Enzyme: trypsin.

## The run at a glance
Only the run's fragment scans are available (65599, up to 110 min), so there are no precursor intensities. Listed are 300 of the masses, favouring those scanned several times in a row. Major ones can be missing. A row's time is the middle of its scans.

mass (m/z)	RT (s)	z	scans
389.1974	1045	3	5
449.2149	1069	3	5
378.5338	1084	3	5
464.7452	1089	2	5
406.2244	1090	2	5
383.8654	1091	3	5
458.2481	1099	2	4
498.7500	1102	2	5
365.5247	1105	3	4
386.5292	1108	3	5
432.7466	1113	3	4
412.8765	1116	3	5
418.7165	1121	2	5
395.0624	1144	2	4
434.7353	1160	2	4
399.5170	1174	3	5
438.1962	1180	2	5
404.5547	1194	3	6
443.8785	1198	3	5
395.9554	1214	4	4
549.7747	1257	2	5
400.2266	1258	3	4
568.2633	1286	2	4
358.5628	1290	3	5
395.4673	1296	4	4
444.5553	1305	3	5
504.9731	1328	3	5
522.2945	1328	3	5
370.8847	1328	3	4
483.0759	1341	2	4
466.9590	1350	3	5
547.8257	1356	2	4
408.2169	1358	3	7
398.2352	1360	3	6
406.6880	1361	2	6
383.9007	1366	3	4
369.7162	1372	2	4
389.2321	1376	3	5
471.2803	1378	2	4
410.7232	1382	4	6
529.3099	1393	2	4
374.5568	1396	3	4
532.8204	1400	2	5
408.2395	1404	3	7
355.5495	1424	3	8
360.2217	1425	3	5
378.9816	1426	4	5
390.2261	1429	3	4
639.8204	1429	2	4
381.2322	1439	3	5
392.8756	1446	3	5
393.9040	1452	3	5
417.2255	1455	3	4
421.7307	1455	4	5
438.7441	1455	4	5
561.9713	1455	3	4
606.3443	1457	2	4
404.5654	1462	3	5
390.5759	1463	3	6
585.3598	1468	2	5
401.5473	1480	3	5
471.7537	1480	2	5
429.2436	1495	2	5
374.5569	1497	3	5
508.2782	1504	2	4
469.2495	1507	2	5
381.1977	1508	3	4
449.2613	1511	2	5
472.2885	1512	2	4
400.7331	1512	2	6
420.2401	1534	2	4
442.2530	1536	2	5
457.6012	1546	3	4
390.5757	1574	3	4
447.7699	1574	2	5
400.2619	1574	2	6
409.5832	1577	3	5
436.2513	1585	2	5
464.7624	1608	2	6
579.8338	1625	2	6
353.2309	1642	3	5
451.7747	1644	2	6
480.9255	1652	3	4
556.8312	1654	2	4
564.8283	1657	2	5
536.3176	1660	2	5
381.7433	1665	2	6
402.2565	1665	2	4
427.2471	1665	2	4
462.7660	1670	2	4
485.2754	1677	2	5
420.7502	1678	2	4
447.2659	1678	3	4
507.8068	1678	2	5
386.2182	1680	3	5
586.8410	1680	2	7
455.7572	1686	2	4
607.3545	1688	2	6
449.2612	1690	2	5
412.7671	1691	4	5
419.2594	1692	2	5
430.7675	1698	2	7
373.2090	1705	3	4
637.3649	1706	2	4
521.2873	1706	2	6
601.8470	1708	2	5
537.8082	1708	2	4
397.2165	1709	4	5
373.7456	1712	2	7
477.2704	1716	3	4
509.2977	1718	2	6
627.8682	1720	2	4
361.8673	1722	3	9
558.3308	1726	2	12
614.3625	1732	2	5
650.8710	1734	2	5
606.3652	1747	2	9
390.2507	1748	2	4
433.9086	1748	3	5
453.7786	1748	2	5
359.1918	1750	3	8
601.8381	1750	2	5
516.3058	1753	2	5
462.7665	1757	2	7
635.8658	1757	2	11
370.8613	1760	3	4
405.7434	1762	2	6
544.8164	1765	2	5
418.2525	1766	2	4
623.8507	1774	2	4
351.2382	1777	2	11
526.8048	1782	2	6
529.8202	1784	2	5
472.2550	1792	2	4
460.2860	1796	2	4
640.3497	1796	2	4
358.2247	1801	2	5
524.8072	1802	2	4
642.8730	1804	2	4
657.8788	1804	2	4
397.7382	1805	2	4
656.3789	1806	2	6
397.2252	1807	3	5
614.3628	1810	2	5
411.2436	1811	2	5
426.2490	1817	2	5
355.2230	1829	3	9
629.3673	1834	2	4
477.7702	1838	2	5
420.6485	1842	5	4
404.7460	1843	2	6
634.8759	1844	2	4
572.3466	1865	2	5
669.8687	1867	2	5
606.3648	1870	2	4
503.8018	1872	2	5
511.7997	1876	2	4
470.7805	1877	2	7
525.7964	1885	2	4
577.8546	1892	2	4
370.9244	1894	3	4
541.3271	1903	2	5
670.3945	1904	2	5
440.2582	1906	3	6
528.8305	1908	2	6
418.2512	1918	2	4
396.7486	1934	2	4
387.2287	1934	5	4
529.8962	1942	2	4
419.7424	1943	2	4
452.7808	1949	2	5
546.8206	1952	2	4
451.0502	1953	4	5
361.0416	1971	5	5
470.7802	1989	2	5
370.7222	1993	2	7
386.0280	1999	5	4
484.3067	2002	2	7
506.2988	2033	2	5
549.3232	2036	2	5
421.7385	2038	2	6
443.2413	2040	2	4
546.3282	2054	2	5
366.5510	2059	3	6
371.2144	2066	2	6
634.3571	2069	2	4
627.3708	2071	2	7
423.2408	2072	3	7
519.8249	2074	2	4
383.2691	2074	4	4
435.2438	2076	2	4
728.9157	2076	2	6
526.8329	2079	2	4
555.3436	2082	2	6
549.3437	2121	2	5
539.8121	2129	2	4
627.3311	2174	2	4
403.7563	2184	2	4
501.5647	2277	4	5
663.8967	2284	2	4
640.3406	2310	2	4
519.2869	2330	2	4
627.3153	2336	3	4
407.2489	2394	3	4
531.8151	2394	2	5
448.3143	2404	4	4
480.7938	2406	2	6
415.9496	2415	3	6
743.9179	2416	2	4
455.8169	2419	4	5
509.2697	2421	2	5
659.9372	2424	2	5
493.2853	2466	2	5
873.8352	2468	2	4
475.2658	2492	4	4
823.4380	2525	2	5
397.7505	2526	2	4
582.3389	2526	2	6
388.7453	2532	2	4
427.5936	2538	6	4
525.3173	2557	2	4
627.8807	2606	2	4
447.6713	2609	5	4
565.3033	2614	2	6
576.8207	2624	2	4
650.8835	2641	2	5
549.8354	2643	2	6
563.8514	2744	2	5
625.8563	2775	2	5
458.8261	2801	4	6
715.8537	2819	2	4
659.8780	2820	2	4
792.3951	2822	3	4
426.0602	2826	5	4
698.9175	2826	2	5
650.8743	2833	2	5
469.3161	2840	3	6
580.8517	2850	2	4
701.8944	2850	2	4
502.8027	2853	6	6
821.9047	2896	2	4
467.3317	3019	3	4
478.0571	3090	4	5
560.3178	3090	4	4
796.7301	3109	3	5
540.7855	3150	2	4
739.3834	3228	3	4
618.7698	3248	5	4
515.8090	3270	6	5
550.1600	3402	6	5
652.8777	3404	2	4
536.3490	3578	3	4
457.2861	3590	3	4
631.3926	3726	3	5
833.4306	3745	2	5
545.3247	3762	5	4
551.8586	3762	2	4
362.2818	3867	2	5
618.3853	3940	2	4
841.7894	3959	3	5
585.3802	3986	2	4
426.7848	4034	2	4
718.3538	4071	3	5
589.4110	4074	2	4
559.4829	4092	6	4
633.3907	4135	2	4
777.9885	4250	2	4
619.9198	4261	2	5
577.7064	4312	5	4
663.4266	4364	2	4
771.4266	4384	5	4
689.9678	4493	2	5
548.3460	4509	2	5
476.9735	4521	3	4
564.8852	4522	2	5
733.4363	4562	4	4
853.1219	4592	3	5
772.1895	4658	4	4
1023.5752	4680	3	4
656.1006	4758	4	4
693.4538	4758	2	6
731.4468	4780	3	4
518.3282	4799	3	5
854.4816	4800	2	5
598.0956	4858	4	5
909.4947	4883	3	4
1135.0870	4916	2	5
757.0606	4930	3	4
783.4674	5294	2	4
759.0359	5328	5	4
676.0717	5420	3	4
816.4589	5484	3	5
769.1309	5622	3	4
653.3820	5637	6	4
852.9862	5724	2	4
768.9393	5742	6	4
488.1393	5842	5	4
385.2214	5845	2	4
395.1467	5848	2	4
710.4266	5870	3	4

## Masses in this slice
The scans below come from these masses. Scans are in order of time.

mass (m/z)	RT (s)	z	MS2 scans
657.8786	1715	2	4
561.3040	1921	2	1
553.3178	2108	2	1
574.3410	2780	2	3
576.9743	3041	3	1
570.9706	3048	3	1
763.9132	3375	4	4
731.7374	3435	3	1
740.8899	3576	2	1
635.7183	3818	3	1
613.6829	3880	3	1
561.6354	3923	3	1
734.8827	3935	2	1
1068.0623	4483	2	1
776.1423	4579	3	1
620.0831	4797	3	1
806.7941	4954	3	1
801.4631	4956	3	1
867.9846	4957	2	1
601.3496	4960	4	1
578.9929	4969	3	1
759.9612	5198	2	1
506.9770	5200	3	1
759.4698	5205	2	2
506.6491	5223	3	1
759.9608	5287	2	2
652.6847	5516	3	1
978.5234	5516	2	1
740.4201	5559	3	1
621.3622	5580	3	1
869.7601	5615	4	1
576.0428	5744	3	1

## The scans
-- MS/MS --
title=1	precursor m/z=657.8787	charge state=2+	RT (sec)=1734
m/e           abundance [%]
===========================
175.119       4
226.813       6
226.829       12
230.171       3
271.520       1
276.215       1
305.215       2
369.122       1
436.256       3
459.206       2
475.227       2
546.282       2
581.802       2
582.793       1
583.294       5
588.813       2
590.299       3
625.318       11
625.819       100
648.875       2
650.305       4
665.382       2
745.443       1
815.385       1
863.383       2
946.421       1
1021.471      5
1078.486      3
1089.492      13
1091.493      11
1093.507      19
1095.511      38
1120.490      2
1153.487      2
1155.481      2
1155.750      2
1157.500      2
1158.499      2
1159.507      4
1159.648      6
Matches: no peptide assigned

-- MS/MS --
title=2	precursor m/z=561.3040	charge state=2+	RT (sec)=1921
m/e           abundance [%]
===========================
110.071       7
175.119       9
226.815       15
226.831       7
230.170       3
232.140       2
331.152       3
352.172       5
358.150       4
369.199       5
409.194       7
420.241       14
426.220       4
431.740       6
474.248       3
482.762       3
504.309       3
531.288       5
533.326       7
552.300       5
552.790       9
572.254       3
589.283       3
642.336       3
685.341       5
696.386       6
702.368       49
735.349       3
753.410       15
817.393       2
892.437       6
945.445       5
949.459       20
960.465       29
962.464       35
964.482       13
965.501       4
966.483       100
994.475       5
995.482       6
Matches: {"[+304.2071]-DLYGHGR": "99%"}
Ions assigned: 110.071 H immonium; 175.119 y1; 232.140 y2; 352.172 y3-NH3; 358.150 internal YGH; 369.199 y3; 409.194 y4-NH3; 420.241 b1; 426.220 y4; 474.248 b6++; 533.326 b2; 552.300 prec-H2O++; 552.790 prec-NH3++; 572.254 y5-NH3; 589.283 y5; 685.341 y6-NH3; 696.386 b3; 702.368 y6; 753.410 b4

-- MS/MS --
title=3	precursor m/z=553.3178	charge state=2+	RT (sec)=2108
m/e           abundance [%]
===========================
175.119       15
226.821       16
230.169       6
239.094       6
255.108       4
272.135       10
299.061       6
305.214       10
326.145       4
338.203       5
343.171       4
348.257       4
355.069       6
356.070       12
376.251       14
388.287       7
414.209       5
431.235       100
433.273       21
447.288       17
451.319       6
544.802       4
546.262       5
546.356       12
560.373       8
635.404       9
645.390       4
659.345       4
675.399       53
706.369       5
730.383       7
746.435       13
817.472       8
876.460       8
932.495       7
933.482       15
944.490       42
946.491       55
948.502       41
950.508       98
Matches: {"[+304.2071]-AAIDAANR": "99%"}
Ions assigned: 175.119 y1; 272.135 y2-NH3; 305.214 whole tag; 343.171 y3-NH3; 348.257 a1; 376.251 b1; 414.209 y4-NH3; 431.235 y4; 447.288 b2; 544.802 prec-NH3++; 546.262 y5; 560.373 b3; 659.345 y6; 675.399 b4; 730.383 y7; 746.435 b5; 817.472 b6

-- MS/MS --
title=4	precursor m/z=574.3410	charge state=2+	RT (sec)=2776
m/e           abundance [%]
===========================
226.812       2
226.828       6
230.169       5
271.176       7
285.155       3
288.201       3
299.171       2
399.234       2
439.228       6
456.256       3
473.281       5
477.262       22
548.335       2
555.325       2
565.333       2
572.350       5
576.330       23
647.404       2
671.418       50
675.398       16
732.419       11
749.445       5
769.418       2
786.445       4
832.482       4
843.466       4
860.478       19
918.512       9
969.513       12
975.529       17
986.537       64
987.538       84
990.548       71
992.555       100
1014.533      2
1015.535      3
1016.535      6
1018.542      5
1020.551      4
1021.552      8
Matches: {"[+304.2071]-GDVVGQIR": "99%"}
Ions assigned: 271.176 y2-NH3; 285.155 internal VGQ; 288.201 y2; 299.171 internal GQI; 399.234 y3-NH3; 456.256 y4-NH3; 473.281 y4; 477.262 b2; 548.335 a3; 555.325 y5-NH3; 565.333 prec-H2O++; 572.350 y5; 576.330 b3; 647.404 a4; 671.418 y6; 675.398 b4; 732.419 b5; 769.418 y7-NH3; 786.445 y7; 832.482 a6; 860.478 b6

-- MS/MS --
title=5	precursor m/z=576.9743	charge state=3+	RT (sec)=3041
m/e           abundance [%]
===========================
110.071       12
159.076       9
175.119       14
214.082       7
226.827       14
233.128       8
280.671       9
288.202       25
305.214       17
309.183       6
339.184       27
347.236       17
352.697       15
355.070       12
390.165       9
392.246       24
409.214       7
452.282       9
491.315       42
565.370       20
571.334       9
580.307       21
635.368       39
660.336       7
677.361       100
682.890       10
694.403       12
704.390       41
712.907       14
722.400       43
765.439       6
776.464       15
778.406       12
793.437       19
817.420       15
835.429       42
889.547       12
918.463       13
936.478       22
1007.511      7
Matches: {"[+304.2071]-SVSGSATGTPYELR": "99%"}
Ions assigned: 159.076 internal SA; 175.119 y1; 288.202 y2; 305.214 whole tag; 339.184 y5++; 390.165 internal PYE; 392.246 b1; 409.214 y7-H2O++; 491.315 b2; 580.307 y4; 635.368 b4; 660.336 y5-NH3; 677.361 y5; 694.403 a5; 704.390 b5-H2O; 722.400 b5; 765.439 a6; 778.406 y6; 793.437 b6; 817.420 y7-H2O; 835.429 y7; 918.463 y8-H2O; 936.478 y8; 1007.511 y9

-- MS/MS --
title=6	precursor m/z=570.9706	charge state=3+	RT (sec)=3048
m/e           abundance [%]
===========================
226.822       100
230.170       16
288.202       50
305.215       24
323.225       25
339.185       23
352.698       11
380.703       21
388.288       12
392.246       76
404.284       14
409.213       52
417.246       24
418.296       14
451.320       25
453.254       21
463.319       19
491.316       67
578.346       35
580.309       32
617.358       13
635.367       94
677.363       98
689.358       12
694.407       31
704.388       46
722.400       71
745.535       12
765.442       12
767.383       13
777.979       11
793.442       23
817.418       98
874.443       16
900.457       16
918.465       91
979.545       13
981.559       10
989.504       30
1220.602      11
Against scan 5, the neutral mass is about 18.01 Da lighter. Recurring here: that scan's b2, b4, b5, b6, y2, y4, y5 and y5++. Moved by the same mass: that scan's y7 to 817.418, y8 to 918.465, y9 to 989.504.
Matches: {"[+304.2071]-SVSGSATGT[-18.0106]PYELR": "90%"}
Ions assigned: 288.202 y2; 305.215 whole tag; 339.185 y5++; 380.703 y6++; 392.246 b1; 409.213 y7++; 417.246 y3; 463.319 a2; 491.316 b2; 578.346 b3; 580.309 y4; 617.358 b4-H2O; 635.367 b4; 677.363 y5; 694.407 a5; 704.388 b5-H2O; 722.400 b5; 765.442 a6; 793.442 b6; 817.418 y7; 900.457 y8-H2O; 918.465 y8; 989.504 y9; 1220.602 y12

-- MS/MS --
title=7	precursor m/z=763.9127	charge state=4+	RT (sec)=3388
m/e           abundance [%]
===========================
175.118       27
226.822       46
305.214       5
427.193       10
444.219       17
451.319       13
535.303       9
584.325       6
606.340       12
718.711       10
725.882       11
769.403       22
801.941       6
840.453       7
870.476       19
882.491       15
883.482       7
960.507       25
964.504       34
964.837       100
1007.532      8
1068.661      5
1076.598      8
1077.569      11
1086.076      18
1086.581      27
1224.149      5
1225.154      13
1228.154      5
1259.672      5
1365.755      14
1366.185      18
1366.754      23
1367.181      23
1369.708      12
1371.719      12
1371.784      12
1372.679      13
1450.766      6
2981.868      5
Matches: {"[+304.2071]-TEAYIPPREQIPGEQYK[+304.2071]PGDR": "99%"}
Ions assigned: 175.118 y1; 305.214 whole tag; 427.193 y4-NH3; 444.219 y4; 535.303 b2; 584.325 y7++; 606.340 b3; 725.882 y10++; 769.403 b4; 801.941 b11++; 870.476 b17+++; 882.491 b5; 1007.532 b15++; 1076.598 b7; 1077.569 y16-NH3++; 1086.076 y16++; 1086.581 y16++ M+1; 1224.149 y18++; 1259.672 y19++; 1450.766 y10

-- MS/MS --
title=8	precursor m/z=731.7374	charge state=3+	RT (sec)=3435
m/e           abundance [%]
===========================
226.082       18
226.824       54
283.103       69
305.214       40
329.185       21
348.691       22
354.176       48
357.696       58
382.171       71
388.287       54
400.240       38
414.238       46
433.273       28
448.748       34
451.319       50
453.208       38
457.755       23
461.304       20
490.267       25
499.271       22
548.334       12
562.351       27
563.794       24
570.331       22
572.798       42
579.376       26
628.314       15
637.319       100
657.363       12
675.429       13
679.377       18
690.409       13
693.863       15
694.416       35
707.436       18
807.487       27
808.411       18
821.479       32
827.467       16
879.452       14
Matches: {"[+304.2071]-QHSGLSTEELLK[+304.2071]EN": "99%"}
Ions assigned: 305.214 whole tag; 329.185 b3++; 348.691 b4-H2O++; 357.696 b4++; 414.238 b5++; 433.273 b1; 448.748 b6-H2O++; 457.755 b6++; 499.271 b7-H2O++; 562.351 internal K[+304.2071]E; 563.794 b8-H2O++; 570.331 b2; 572.798 b8++; 628.314 b9-H2O++; 637.319 b9++; 657.363 b3; 693.863 b10++; 807.487 y4; 827.467 b5

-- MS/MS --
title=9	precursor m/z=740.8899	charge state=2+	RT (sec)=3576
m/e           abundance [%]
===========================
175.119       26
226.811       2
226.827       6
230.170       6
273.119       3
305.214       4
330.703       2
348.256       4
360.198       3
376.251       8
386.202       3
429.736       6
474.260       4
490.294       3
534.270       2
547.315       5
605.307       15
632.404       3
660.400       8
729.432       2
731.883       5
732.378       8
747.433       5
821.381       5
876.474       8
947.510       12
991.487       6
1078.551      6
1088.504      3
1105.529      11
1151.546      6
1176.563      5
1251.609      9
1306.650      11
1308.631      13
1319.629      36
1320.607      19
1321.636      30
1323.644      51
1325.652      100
Matches: {"[+304.2071]-ANGLSEAMLDR": "99%"}
Ions assigned: 175.119 y1; 273.119 y2-NH3; 305.214 whole tag; 348.256 a1; 376.251 b1; 386.202 y3-NH3; 490.294 b2; 534.270 y4; 547.315 b3; 605.307 y5; 632.404 a4; 660.400 b4; 731.883 prec-H2O++; 732.378 prec-NH3++; 747.433 b5; 821.381 y7; 876.474 b6; 947.510 b7; 991.487 y9; 1078.551 b8; 1088.504 y10-NH3; 1105.529 y10; 1306.650 b10

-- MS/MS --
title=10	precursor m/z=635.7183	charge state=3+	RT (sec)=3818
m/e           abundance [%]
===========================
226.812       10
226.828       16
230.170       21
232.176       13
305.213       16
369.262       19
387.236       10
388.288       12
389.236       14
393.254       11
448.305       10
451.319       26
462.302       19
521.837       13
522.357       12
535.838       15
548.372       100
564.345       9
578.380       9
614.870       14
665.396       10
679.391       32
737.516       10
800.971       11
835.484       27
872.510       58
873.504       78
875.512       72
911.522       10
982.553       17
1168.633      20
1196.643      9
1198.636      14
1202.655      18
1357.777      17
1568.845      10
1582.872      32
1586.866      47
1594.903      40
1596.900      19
Matches: {"[+304.2071]-K[+304.2071]WFGTEPK[+304.2071]": "99%"}
Ions assigned: 305.213 whole tag; 369.262 b1++; 451.319 y1; 462.302 b2++; 535.838 b3++; 548.372 y2; 564.345 b4++; 614.870 b5++; 679.391 b6++; 737.516 b1; 835.484 y5; 982.553 y6; 1168.633 y7; 1357.777 b6

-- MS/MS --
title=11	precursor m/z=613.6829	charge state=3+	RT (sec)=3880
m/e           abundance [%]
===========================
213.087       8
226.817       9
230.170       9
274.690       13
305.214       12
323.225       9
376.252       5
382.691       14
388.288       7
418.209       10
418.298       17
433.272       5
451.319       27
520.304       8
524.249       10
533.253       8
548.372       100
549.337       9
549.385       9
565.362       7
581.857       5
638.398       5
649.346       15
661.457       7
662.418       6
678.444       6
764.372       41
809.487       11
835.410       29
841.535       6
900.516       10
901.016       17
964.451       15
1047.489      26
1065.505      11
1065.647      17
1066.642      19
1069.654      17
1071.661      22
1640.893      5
Matches: {"[+304.2071]-AGSEDAETLLPK[+304.2071]": "99%"}
Ions assigned: 274.690 y2++; 305.214 whole tag; 376.252 b1; 433.272 b2; 451.319 y1; 520.304 b3; 548.372 y2; 649.346 b4; 661.457 y3; 764.372 b5; 835.410 b6; 964.451 b7; 1047.489 b8-H2O; 1065.505 b8

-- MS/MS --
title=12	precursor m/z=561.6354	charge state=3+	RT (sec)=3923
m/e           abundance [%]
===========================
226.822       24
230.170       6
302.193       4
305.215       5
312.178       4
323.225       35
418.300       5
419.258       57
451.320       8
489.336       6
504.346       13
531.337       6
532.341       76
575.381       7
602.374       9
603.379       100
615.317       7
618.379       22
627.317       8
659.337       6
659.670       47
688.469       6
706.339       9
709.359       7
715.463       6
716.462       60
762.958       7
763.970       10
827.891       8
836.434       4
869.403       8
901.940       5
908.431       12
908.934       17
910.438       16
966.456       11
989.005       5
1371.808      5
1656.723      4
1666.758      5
Matches: {"[+304.2071]-IAEVPYSEDLSR": "90%"}
Ions assigned: 305.215 whole tag; 418.300 b1; 489.336 b2; 618.379 b3; 706.339 y6; 869.403 y7; 966.456 y8

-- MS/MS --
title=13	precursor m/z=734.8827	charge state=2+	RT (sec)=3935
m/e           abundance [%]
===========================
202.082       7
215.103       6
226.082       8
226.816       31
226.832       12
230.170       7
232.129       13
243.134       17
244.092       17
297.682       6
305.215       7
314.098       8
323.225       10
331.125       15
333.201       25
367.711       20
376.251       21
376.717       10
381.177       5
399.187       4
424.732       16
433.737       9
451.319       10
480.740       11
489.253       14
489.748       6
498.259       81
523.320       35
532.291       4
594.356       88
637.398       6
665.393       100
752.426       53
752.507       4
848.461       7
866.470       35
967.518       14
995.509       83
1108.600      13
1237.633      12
Matches: {"[+304.2071]-AFAASNELEVN": "99%"}
Ions assigned: 202.082 internal SN; 215.103 y2-NH3; 226.082 internal NE-H2O; 232.129 y2; 243.134 internal EL; 244.092 internal NE; 305.215 whole tag; 331.125 internal SNE; 376.251 b1; 523.320 b2; 594.356 b3; 637.398 a4; 665.393 b4; 752.426 b5; 848.461 b6-H2O; 866.470 b6; 967.518 a7; 995.509 b7; 1108.600 b8; 1237.633 b9

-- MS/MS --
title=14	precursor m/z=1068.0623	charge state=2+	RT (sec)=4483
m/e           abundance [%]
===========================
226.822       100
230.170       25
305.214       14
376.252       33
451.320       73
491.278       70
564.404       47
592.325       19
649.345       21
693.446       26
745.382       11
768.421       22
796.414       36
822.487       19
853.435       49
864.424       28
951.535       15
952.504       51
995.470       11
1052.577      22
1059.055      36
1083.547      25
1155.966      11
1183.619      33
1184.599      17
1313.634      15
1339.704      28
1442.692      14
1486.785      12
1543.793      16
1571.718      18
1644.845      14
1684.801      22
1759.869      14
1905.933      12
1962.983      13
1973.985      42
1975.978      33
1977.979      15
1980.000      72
Matches: {"[+304.2071]-ADTGFGVMTEEELK[+304.2071]": "99%"}
Ions assigned: 305.214 whole tag; 376.252 b1; 451.320 y1; 491.278 b2; 564.404 y2; 592.325 b3; 649.345 b4; 693.446 y3; 768.421 a5; 796.414 b5; 822.487 y4; 853.435 b6; 951.535 y5; 952.504 b7; 1052.577 y6; 1059.055 prec-H2O++; 1083.547 b8; 1183.619 y7; 1184.599 b9; 1313.634 b10; 1339.704 y9; 1486.785 y10; 1543.793 y11; 1571.718 b12; 1644.845 y12; 1684.801 b13; 1759.869 y13

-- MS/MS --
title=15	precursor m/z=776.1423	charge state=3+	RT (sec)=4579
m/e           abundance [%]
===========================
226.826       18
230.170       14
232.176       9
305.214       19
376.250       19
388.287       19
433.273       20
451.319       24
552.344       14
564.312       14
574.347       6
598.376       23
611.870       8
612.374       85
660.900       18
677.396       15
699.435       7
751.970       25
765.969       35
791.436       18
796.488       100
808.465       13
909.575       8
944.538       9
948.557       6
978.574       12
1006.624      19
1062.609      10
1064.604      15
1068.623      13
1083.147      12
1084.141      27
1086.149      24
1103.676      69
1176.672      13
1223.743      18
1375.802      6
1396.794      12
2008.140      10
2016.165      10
Matches: {"[+304.2071]-QMLNK[+304.2071]PPLPFTK[+304.2071]": "99%"}
Ions assigned: 305.214 whole tag; 433.273 b1; 451.319 y1; 552.344 y7++; 564.312 b2; 612.374 b5++; 660.900 b6++; 677.396 b3; 699.435 y3; 765.969 b8++; 791.436 b4; 796.488 y4; 909.575 y5; 1006.624 y6; 1103.676 y7; 1223.743 b5

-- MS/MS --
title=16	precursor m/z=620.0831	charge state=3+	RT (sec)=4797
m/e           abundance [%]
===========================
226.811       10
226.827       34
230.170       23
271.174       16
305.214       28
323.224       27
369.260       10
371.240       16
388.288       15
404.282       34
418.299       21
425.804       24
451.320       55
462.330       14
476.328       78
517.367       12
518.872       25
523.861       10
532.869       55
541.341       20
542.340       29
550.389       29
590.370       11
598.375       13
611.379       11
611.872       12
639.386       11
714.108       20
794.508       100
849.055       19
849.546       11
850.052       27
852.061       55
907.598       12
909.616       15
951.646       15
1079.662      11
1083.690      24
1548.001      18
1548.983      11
Matches: {"[+304.2071]-K[+304.2071]LTIPFVK[+304.2071]": "99%"}
Ions assigned: 305.214 whole tag; 369.260 b1++; 425.804 b2++; 451.320 y1; 476.328 b3++; 523.861 b4-H2O++; 532.869 b4++; 550.389 y2; 794.508 y4; 907.598 y5; 951.646 b3

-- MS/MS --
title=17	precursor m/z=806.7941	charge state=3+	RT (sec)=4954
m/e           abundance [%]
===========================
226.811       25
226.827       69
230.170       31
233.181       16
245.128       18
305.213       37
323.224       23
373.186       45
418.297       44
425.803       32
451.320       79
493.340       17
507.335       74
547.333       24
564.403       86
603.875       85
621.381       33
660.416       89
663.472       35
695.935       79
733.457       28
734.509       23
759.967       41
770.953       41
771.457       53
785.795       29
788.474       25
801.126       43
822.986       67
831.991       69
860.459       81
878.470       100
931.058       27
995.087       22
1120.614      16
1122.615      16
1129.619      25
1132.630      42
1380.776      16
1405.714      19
Matches: {"[+304.2071]-IK[+304.2071]YPMLADP[+15.9949]TFQLTR": "35%"}
Ions assigned: 305.213 whole tag; 418.297 b1; 425.803 b2++; 507.335 b3++; 621.381 b5++; 770.953 b8++; 771.457 b8++ M+1; 860.459 y7-H2O; 878.470 y7; 1405.714 y12

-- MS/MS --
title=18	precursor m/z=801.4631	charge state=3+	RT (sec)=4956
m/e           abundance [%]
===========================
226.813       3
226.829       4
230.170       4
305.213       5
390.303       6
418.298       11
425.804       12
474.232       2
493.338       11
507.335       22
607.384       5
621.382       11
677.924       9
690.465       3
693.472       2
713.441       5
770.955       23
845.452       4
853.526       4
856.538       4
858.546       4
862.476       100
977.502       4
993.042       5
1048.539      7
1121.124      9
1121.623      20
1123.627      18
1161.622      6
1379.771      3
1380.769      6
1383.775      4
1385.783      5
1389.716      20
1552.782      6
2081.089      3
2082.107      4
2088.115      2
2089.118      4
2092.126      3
Matches: {"[+304.2071]-IK[+304.2071]YPMLADPTFQLTR": "99%"}
Ions assigned: 305.213 whole tag; 390.303 a1; 418.298 b1; 425.804 b2++; 474.232 internal PTFQ; 507.335 b3++; 621.382 b5++; 677.924 b6++; 713.441 b7++; 770.955 b8++; 845.452 y7-NH3; 862.476 y7; 977.502 y8; 993.042 y14++; 1048.539 y9; 1161.622 y10; 1389.716 y12; 1552.782 y13

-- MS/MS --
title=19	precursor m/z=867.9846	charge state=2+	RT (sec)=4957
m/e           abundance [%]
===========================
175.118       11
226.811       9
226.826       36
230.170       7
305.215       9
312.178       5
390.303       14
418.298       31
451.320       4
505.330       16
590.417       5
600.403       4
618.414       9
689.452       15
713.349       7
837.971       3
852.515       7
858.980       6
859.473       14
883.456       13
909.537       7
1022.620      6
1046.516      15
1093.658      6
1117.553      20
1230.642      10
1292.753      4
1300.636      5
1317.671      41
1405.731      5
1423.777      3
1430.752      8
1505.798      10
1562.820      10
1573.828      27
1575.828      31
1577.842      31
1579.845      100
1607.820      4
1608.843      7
Matches: {"[+304.2071]-LSIAYGIAQAMHR": "99%"}
Ions assigned: 175.118 y1; 305.215 whole tag; 312.178 y2; 390.303 a1; 418.298 b1; 505.330 b2; 590.417 a3; 600.403 b3-H2O; 618.414 b3; 689.452 b4; 713.349 y6; 852.515 b5; 858.980 prec-H2O++; 859.473 prec-NH3++; 883.456 y8; 909.537 b6; 1022.620 b7; 1046.516 y9; 1093.658 b8; 1117.553 y10; 1230.642 y11; 1292.753 b10; 1300.636 y12-NH3; 1317.671 y12

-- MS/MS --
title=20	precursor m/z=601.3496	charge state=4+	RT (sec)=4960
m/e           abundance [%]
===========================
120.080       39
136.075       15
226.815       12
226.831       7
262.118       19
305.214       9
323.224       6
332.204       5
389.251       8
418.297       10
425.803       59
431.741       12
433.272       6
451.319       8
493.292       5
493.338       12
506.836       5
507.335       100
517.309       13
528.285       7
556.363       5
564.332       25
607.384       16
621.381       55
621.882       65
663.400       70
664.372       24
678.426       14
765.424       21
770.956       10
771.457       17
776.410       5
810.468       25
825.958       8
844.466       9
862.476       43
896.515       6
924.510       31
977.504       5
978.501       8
The same neutral mass as scan 18, in a different charge state and at about the same time. Recurring here: scan 18's b1, b2++, b3++, b5++, b8++, y7 and y8.
Matches: {"[+304.2071]-IK[+304.2071]YPMLADPTFQLTR": "99%"}
Ions assigned: 120.080 F immonium; 136.075 Y immonium; 305.214 whole tag; 389.251 y3; 418.297 b1; 425.803 b2++; 431.741 y7++; 507.335 b3++; 517.309 y4; 621.381 b5++; 621.882 b5++ M+1; 664.372 y5; 765.424 y6; 770.956 b8++; 771.457 b8++ M+1; 844.466 y7-H2O; 862.476 y7; 977.504 y8

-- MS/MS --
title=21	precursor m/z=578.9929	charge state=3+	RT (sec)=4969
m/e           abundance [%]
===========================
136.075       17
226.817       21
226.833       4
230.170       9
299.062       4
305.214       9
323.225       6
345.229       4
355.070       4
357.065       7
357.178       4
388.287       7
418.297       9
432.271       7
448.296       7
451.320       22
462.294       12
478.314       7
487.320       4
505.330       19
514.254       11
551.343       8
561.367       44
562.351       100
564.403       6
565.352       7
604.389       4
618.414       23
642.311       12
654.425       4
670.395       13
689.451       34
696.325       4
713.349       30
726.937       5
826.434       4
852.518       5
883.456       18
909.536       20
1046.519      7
The same neutral mass as scan 19, in a different charge state and at about the same time. The peaks in common include scan 19's b2, b3, b4, b5, b6, y6, y8 and y9.
Matches: {"[+304.2071]-LSIAYGIAQAMHR": "99%"}
Ions assigned: 136.075 Y immonium; 305.214 whole tag; 357.178 y6++; 418.297 b1; 487.320 b2-H2O; 505.330 b2; 514.254 y4; 618.414 b3; 642.311 y5; 689.451 b4; 696.325 y6-NH3; 713.349 y6; 826.434 y7; 852.518 b5; 883.456 y8; 909.536 b6; 1046.519 y9

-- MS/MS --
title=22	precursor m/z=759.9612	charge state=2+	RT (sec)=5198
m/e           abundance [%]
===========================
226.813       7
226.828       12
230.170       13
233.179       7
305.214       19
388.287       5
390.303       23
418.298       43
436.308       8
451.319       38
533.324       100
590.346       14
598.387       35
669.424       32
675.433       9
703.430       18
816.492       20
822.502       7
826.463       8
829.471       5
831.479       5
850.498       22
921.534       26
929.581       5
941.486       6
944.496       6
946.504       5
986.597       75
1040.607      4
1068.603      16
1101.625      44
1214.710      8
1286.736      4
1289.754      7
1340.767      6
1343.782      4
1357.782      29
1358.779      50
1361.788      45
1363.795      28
Matches: {"[+304.2071]-LN[+0.9840]GLFAFK[+304.2071]": "99%"}
Ions assigned: 305.214 whole tag; 390.303 a1; 418.298 b1; 451.319 y1; 533.324 b2; 590.346 b3; 598.387 y2; 669.424 y3; 675.433 a4; 703.430 b4; 816.492 y4; 822.502 a5; 850.498 b5; 921.534 b6; 929.581 y5; 986.597 y6; 1040.607 a7; 1068.603 b7; 1101.625 y7

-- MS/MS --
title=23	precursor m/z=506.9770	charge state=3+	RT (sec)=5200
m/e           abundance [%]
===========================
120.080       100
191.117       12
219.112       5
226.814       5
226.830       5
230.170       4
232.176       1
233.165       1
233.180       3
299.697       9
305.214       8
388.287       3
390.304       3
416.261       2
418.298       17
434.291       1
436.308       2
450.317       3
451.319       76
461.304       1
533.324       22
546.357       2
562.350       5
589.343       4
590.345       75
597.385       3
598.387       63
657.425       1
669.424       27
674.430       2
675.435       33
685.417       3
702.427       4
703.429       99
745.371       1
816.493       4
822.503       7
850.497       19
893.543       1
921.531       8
The same neutral mass as scan 22, in a different charge state and at about the same time. Shared peaks include scan 22's b3, b4, b5, b6, y1, y2, y3 and y4.
Matches: {"[+304.2071]-LN[+0.9840]GLFAFK[+304.2071]": "99%"}
Ions assigned: 120.080 F immonium; 191.117 internal FA-CO; 219.112 internal FA; 299.697 y2++; 305.214 whole tag; 390.304 a1; 418.298 b1; 434.291 y1-NH3; 451.319 y1; 533.324 b2; 562.350 a3; 590.345 b3; 598.387 y2; 669.424 y3; 675.435 a4; 685.417 b4-H2O; 703.429 b4; 816.493 y4; 822.503 a5; 850.497 b5; 893.543 a6; 921.531 b6

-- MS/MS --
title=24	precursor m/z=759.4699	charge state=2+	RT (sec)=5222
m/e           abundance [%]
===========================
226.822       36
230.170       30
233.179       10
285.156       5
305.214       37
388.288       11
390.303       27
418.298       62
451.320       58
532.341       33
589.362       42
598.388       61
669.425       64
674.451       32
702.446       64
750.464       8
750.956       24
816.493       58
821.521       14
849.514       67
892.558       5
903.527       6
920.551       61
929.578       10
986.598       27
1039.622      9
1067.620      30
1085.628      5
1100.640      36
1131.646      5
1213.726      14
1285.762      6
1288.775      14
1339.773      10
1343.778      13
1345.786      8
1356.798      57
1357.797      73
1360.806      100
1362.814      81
Compared with scan 22, the neutral mass is about 0.98 Da lighter. Shared peaks include that scan's b1, y1, y2, y3, y4, y5 and y6. Moved by the same mass: that scan's b2 to 532.341, b3 to 589.362, b4 to 702.446, b5 to 849.514, b6 to 920.551.
Matches: {"[+304.2071]-LNGLFAFK[+304.2071]": "99%"}
Ions assigned: 285.156 internal NGL; 305.214 whole tag; 390.303 a1; 418.298 b1; 451.320 y1; 532.341 b2; 589.362 b3; 598.388 y2; 669.425 y3; 674.451 a4; 702.446 b4; 750.464 prec-H2O++; 750.956 prec-NH3++; 816.493 y4; 821.521 a5; 849.514 b5; 892.558 a6; 903.527 b6-NH3; 920.551 b6; 929.578 y5; 986.598 y6; 1039.622 a7; 1067.620 b7; 1100.640 y7

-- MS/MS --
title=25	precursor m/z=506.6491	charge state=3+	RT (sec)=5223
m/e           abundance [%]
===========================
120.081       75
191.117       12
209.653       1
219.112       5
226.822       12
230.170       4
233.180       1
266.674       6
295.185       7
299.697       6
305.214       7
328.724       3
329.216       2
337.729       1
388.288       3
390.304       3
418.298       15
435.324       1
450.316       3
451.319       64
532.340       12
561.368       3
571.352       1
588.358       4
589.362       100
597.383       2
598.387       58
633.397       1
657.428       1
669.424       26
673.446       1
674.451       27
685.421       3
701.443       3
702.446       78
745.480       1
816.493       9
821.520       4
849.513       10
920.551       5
Same neutral mass as scan 24, in a different charge state and at about the same time. Shared peaks include that scan's b3, b4, b5, b6, y1, y2, y3 and y4.
Matches: {"[+304.2071]-LNGLFAFK[+304.2071]": "99%"}
Ions assigned: 120.081 F immonium; 191.117 internal FA-CO; 219.112 internal FA; 299.697 y2++; 305.214 whole tag; 390.304 a1; 418.298 b1; 451.319 y1; 532.340 b2; 561.368 a3; 571.352 b3-H2O; 589.362 b3; 598.387 y2; 669.424 y3; 674.451 a4; 685.421 b4-NH3; 702.446 b4; 816.493 y4; 821.520 a5; 849.513 b5; 920.551 b6

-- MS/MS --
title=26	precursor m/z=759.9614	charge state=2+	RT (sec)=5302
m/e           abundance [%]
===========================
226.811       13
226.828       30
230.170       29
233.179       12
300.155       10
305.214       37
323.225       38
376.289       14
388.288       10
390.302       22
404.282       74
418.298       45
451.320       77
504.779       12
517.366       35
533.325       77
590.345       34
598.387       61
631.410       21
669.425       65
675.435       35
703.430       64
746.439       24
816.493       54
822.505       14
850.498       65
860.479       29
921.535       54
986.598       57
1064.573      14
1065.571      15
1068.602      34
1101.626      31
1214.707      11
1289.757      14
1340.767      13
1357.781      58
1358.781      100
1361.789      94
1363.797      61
Same precursor as scan 22, but 2 min later. Shared peaks include scan 22's b6, b7, y1, y2, y3, y4, y6 and y7.
Matches: {"[+304.2071]-LN[+0.9840]GLFAFK[+304.2071]": "99%"}
Ions assigned: 305.214 whole tag; 390.302 a1; 418.298 b1; 451.320 y1; 533.325 b2; 590.345 b3; 598.387 y2; 669.425 y3; 675.435 a4; 703.430 b4; 816.493 y4; 822.505 a5; 850.498 b5; 921.535 b6; 986.598 y6; 1068.602 b7; 1101.626 y7

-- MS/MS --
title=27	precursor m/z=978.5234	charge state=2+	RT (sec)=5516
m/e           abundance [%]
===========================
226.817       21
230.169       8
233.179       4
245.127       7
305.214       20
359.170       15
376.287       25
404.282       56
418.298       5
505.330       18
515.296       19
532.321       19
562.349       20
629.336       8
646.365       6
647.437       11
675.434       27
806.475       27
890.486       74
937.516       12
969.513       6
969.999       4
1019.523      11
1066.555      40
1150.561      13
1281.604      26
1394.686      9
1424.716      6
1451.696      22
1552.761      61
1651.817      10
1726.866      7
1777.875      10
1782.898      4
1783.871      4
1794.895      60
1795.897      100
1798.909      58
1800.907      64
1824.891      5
Matches: {"[+304.2071]-VTGIMMEPFNPFLR": "99%"}
Ions assigned: 245.127 internal PF; 305.214 whole tag; 359.170 internal PFN; 376.287 a1; 404.282 b1; 505.330 b2; 515.296 y4-NH3; 532.321 y4; 562.349 b3; 629.336 y5-NH3; 646.365 y5; 647.437 a4; 675.434 b4; 806.475 b5; 890.486 y7; 937.516 b6; 969.513 prec-H2O++; 969.999 prec-NH3++; 1019.523 y8; 1066.555 b7; 1150.561 y9; 1281.604 y10; 1394.686 y11; 1424.716 b10; 1451.696 y12; 1552.761 y13; 1651.817 b12-NH3

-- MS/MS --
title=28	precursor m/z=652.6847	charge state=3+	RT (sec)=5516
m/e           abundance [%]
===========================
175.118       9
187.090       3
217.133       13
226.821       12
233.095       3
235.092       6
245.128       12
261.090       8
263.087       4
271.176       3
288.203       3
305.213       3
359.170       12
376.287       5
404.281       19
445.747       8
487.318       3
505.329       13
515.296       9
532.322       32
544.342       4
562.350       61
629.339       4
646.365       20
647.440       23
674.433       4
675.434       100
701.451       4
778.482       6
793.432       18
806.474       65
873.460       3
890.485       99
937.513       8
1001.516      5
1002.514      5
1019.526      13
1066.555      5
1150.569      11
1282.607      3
The same neutral mass as scan 27, at another charge and at about the same time. Recurring here: scan 27's b5, b6, b7, y4, y5, y7, y8 and y9.
Matches: {"[+304.2071]-VTGIMMEPFNPFLR": "99%"}
Ions assigned: 175.118 y1; 217.133 internal PF-CO; 233.095 internal ME-CO; 235.092 internal MM-CO; 245.128 internal PF; 261.090 internal ME; 263.087 internal MM; 271.176 y2-NH3; 288.203 y2; 305.213 whole tag; 359.170 internal PFN; 376.287 a1; 404.281 b1; 445.747 y7++; 487.318 b2-H2O; 505.329 b2; 515.296 y4-NH3; 532.322 y4; 544.342 b3-H2O; 562.350 b3; 629.339 y5-NH3; 646.365 y5; 647.440 a4; 675.434 b4; 778.482 a5; 793.432 y6; 806.474 b5; 873.460 y7-NH3; 890.485 y7; 937.513 b6; 1001.516 y8-H2O; 1002.514 y8-H2O M+1; 1019.526 y8; 1066.555 b7; 1150.569 y9

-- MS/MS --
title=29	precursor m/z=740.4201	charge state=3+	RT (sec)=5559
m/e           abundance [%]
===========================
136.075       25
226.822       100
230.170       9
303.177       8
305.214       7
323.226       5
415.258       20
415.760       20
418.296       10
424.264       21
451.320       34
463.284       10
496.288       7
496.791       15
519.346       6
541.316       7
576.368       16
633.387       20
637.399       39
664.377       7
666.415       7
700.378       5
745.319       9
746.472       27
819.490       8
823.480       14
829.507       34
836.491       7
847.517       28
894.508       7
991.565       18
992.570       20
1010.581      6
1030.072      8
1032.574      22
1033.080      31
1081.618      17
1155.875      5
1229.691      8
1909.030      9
Matches: {"[+304.2071]-SALGLTYAFPAWWK[+304.2071]": "99%"}
Ions assigned: 136.075 Y immonium; 305.214 whole tag; 451.320 y1; 463.284 b2; 496.288 y5++; 576.368 b3; 633.387 b4; 637.399 y2; 746.472 b5; 823.480 y3; 829.507 b6-H2O; 847.517 b6; 894.508 y4; 991.565 y5; 992.570 b7-H2O; 1010.581 b7; 1081.618 b8

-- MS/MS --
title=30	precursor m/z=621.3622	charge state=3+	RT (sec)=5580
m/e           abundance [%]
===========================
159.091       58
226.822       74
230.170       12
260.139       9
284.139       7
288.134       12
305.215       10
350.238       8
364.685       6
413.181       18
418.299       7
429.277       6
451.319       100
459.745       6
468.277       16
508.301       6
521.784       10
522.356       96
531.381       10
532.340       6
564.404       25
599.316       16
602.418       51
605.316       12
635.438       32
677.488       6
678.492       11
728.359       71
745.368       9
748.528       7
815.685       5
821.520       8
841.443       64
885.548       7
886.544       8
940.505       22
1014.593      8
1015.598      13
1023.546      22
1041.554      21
Matches: {"[+304.2071]-YMELISWLAK[+304.2071]": "45%", "[+304.2071]-YMELVTWLAK[+304.2071]": "45%"}
Ions assigned (best match): 159.091 W immonium; 305.215 whole tag; 451.319 y1; 468.277 b1; 522.356 y2; 599.316 b2; 635.438 y3; 728.359 b3; 821.520 y4; 841.443 b4; 1023.546 b6-H2O; 1041.554 b6

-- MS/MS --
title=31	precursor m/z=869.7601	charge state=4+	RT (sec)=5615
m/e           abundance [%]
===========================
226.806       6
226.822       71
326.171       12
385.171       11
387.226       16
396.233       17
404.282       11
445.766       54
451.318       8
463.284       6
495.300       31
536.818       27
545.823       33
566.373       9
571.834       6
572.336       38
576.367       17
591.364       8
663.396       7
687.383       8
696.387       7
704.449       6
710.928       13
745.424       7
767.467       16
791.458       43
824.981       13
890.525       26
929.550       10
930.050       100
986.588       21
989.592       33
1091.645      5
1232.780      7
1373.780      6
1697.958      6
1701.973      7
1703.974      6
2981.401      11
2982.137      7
Matches: {"[+304.2071]-SAISQVVTAETLLPIDLGMTTFK[+304.2071]K[+304.2071]": "99%"}
Ions assigned: 326.171 internal PID; 451.318 y1; 463.284 b2; 566.373 y4++; 576.367 b3; 663.396 b4; 710.928 y7++; 767.467 y8++; 791.458 b5; 824.981 y9++; 890.525 b6; 930.050 y11++; 986.588 y12++; 989.592 b7; 1232.780 y5; 1697.958 b14-NH3

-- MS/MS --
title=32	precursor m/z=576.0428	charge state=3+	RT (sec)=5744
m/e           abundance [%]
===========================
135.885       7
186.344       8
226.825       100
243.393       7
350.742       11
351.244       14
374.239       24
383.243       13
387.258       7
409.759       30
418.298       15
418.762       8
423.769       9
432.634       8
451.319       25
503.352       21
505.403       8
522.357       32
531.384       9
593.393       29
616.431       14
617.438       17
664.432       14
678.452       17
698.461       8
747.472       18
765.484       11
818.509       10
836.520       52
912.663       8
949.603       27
Matches: {"[+304.2071]-LLFSALLAAAK[+304.2071]": "99%"}
Ions assigned: 418.298 b1; 451.319 y1; 522.357 y2; 531.384 b2; 593.393 y3; 664.432 y4; 678.452 b3; 747.472 b4-H2O; 765.484 b4; 818.509 b5-H2O; 836.520 b5; 949.603 b6

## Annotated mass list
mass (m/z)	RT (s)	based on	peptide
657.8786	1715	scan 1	unknown
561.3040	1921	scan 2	[+304.2071]-DLYGHGR
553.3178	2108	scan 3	[+304.2071]-AAIDAANR
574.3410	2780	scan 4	[+304.2071]-GDVVGQIR
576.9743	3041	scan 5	[+304.2071]-SVSGSATGTPYELR
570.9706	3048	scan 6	[+304.2071]-SVSGSATGT[-18.0106]PYELR
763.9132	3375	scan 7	[+304.2071]-TEAYIPPREQIPGEQYK[+304.2071]PGDR
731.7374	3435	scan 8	[+304.2071]-QHSGLSTEELLK[+304.2071]EN
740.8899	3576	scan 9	[+304.2071]-ANGLSEAMLDR
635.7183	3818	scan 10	[+304.2071]-K[+304.2071]WFGTEPK[+304.2071]
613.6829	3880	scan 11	[+304.2071]-AGSEDAETLLPK[+304.2071]
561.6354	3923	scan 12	[+304.2071]-IAEVPYSEDLSR
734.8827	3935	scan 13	[+304.2071]-AFAASNELEVN
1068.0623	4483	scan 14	[+304.2071]-ADTGFGVMTEEELK[+304.2071]
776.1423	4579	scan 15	[+304.2071]-QMLNK[+304.2071]PPLPFTK[+304.2071]
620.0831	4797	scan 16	[+304.2071]-K[+304.2071]LTIPFVK[+304.2071]
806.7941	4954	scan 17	[+304.2071]-IK[+304.2071]YPMLADP[+15.9949]TFQLTR (only a guess)
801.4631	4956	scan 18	[+304.2071]-IK[+304.2071]YPMLADPTFQLTR
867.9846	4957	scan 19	[+304.2071]-LSIAYGIAQAMHR
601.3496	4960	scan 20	[+304.2071]-IK[+304.2071]YPMLADPTFQLTR
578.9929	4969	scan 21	[+304.2071]-LSIAYGIAQAMHR
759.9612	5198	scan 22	[+304.2071]-LN[+0.9840]GLFAFK[+304.2071]
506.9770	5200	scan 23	[+304.2071]-LN[+0.9840]GLFAFK[+304.2071]
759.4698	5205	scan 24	[+304.2071]-LNGLFAFK[+304.2071]
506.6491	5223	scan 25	[+304.2071]-LNGLFAFK[+304.2071]
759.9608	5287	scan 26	[+304.2071]-LN[+0.9840]GLFAFK[+304.2071]
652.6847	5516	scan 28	[+304.2071]-VTGIMMEPFNPFLR
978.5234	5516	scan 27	[+304.2071]-VTGIMMEPFNPFLR
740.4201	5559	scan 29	[+304.2071]-SALGLTYAFPAWWK[+304.2071]
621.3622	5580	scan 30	[+304.2071]-YMELISWLAK[+304.2071] (only a guess)
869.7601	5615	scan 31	[+304.2071]-SAISQVVTAETLLPIDLGMTTFK[+304.2071]K[+304.2071]
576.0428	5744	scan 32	[+304.2071]-LLFSALLAAAK[+304.2071]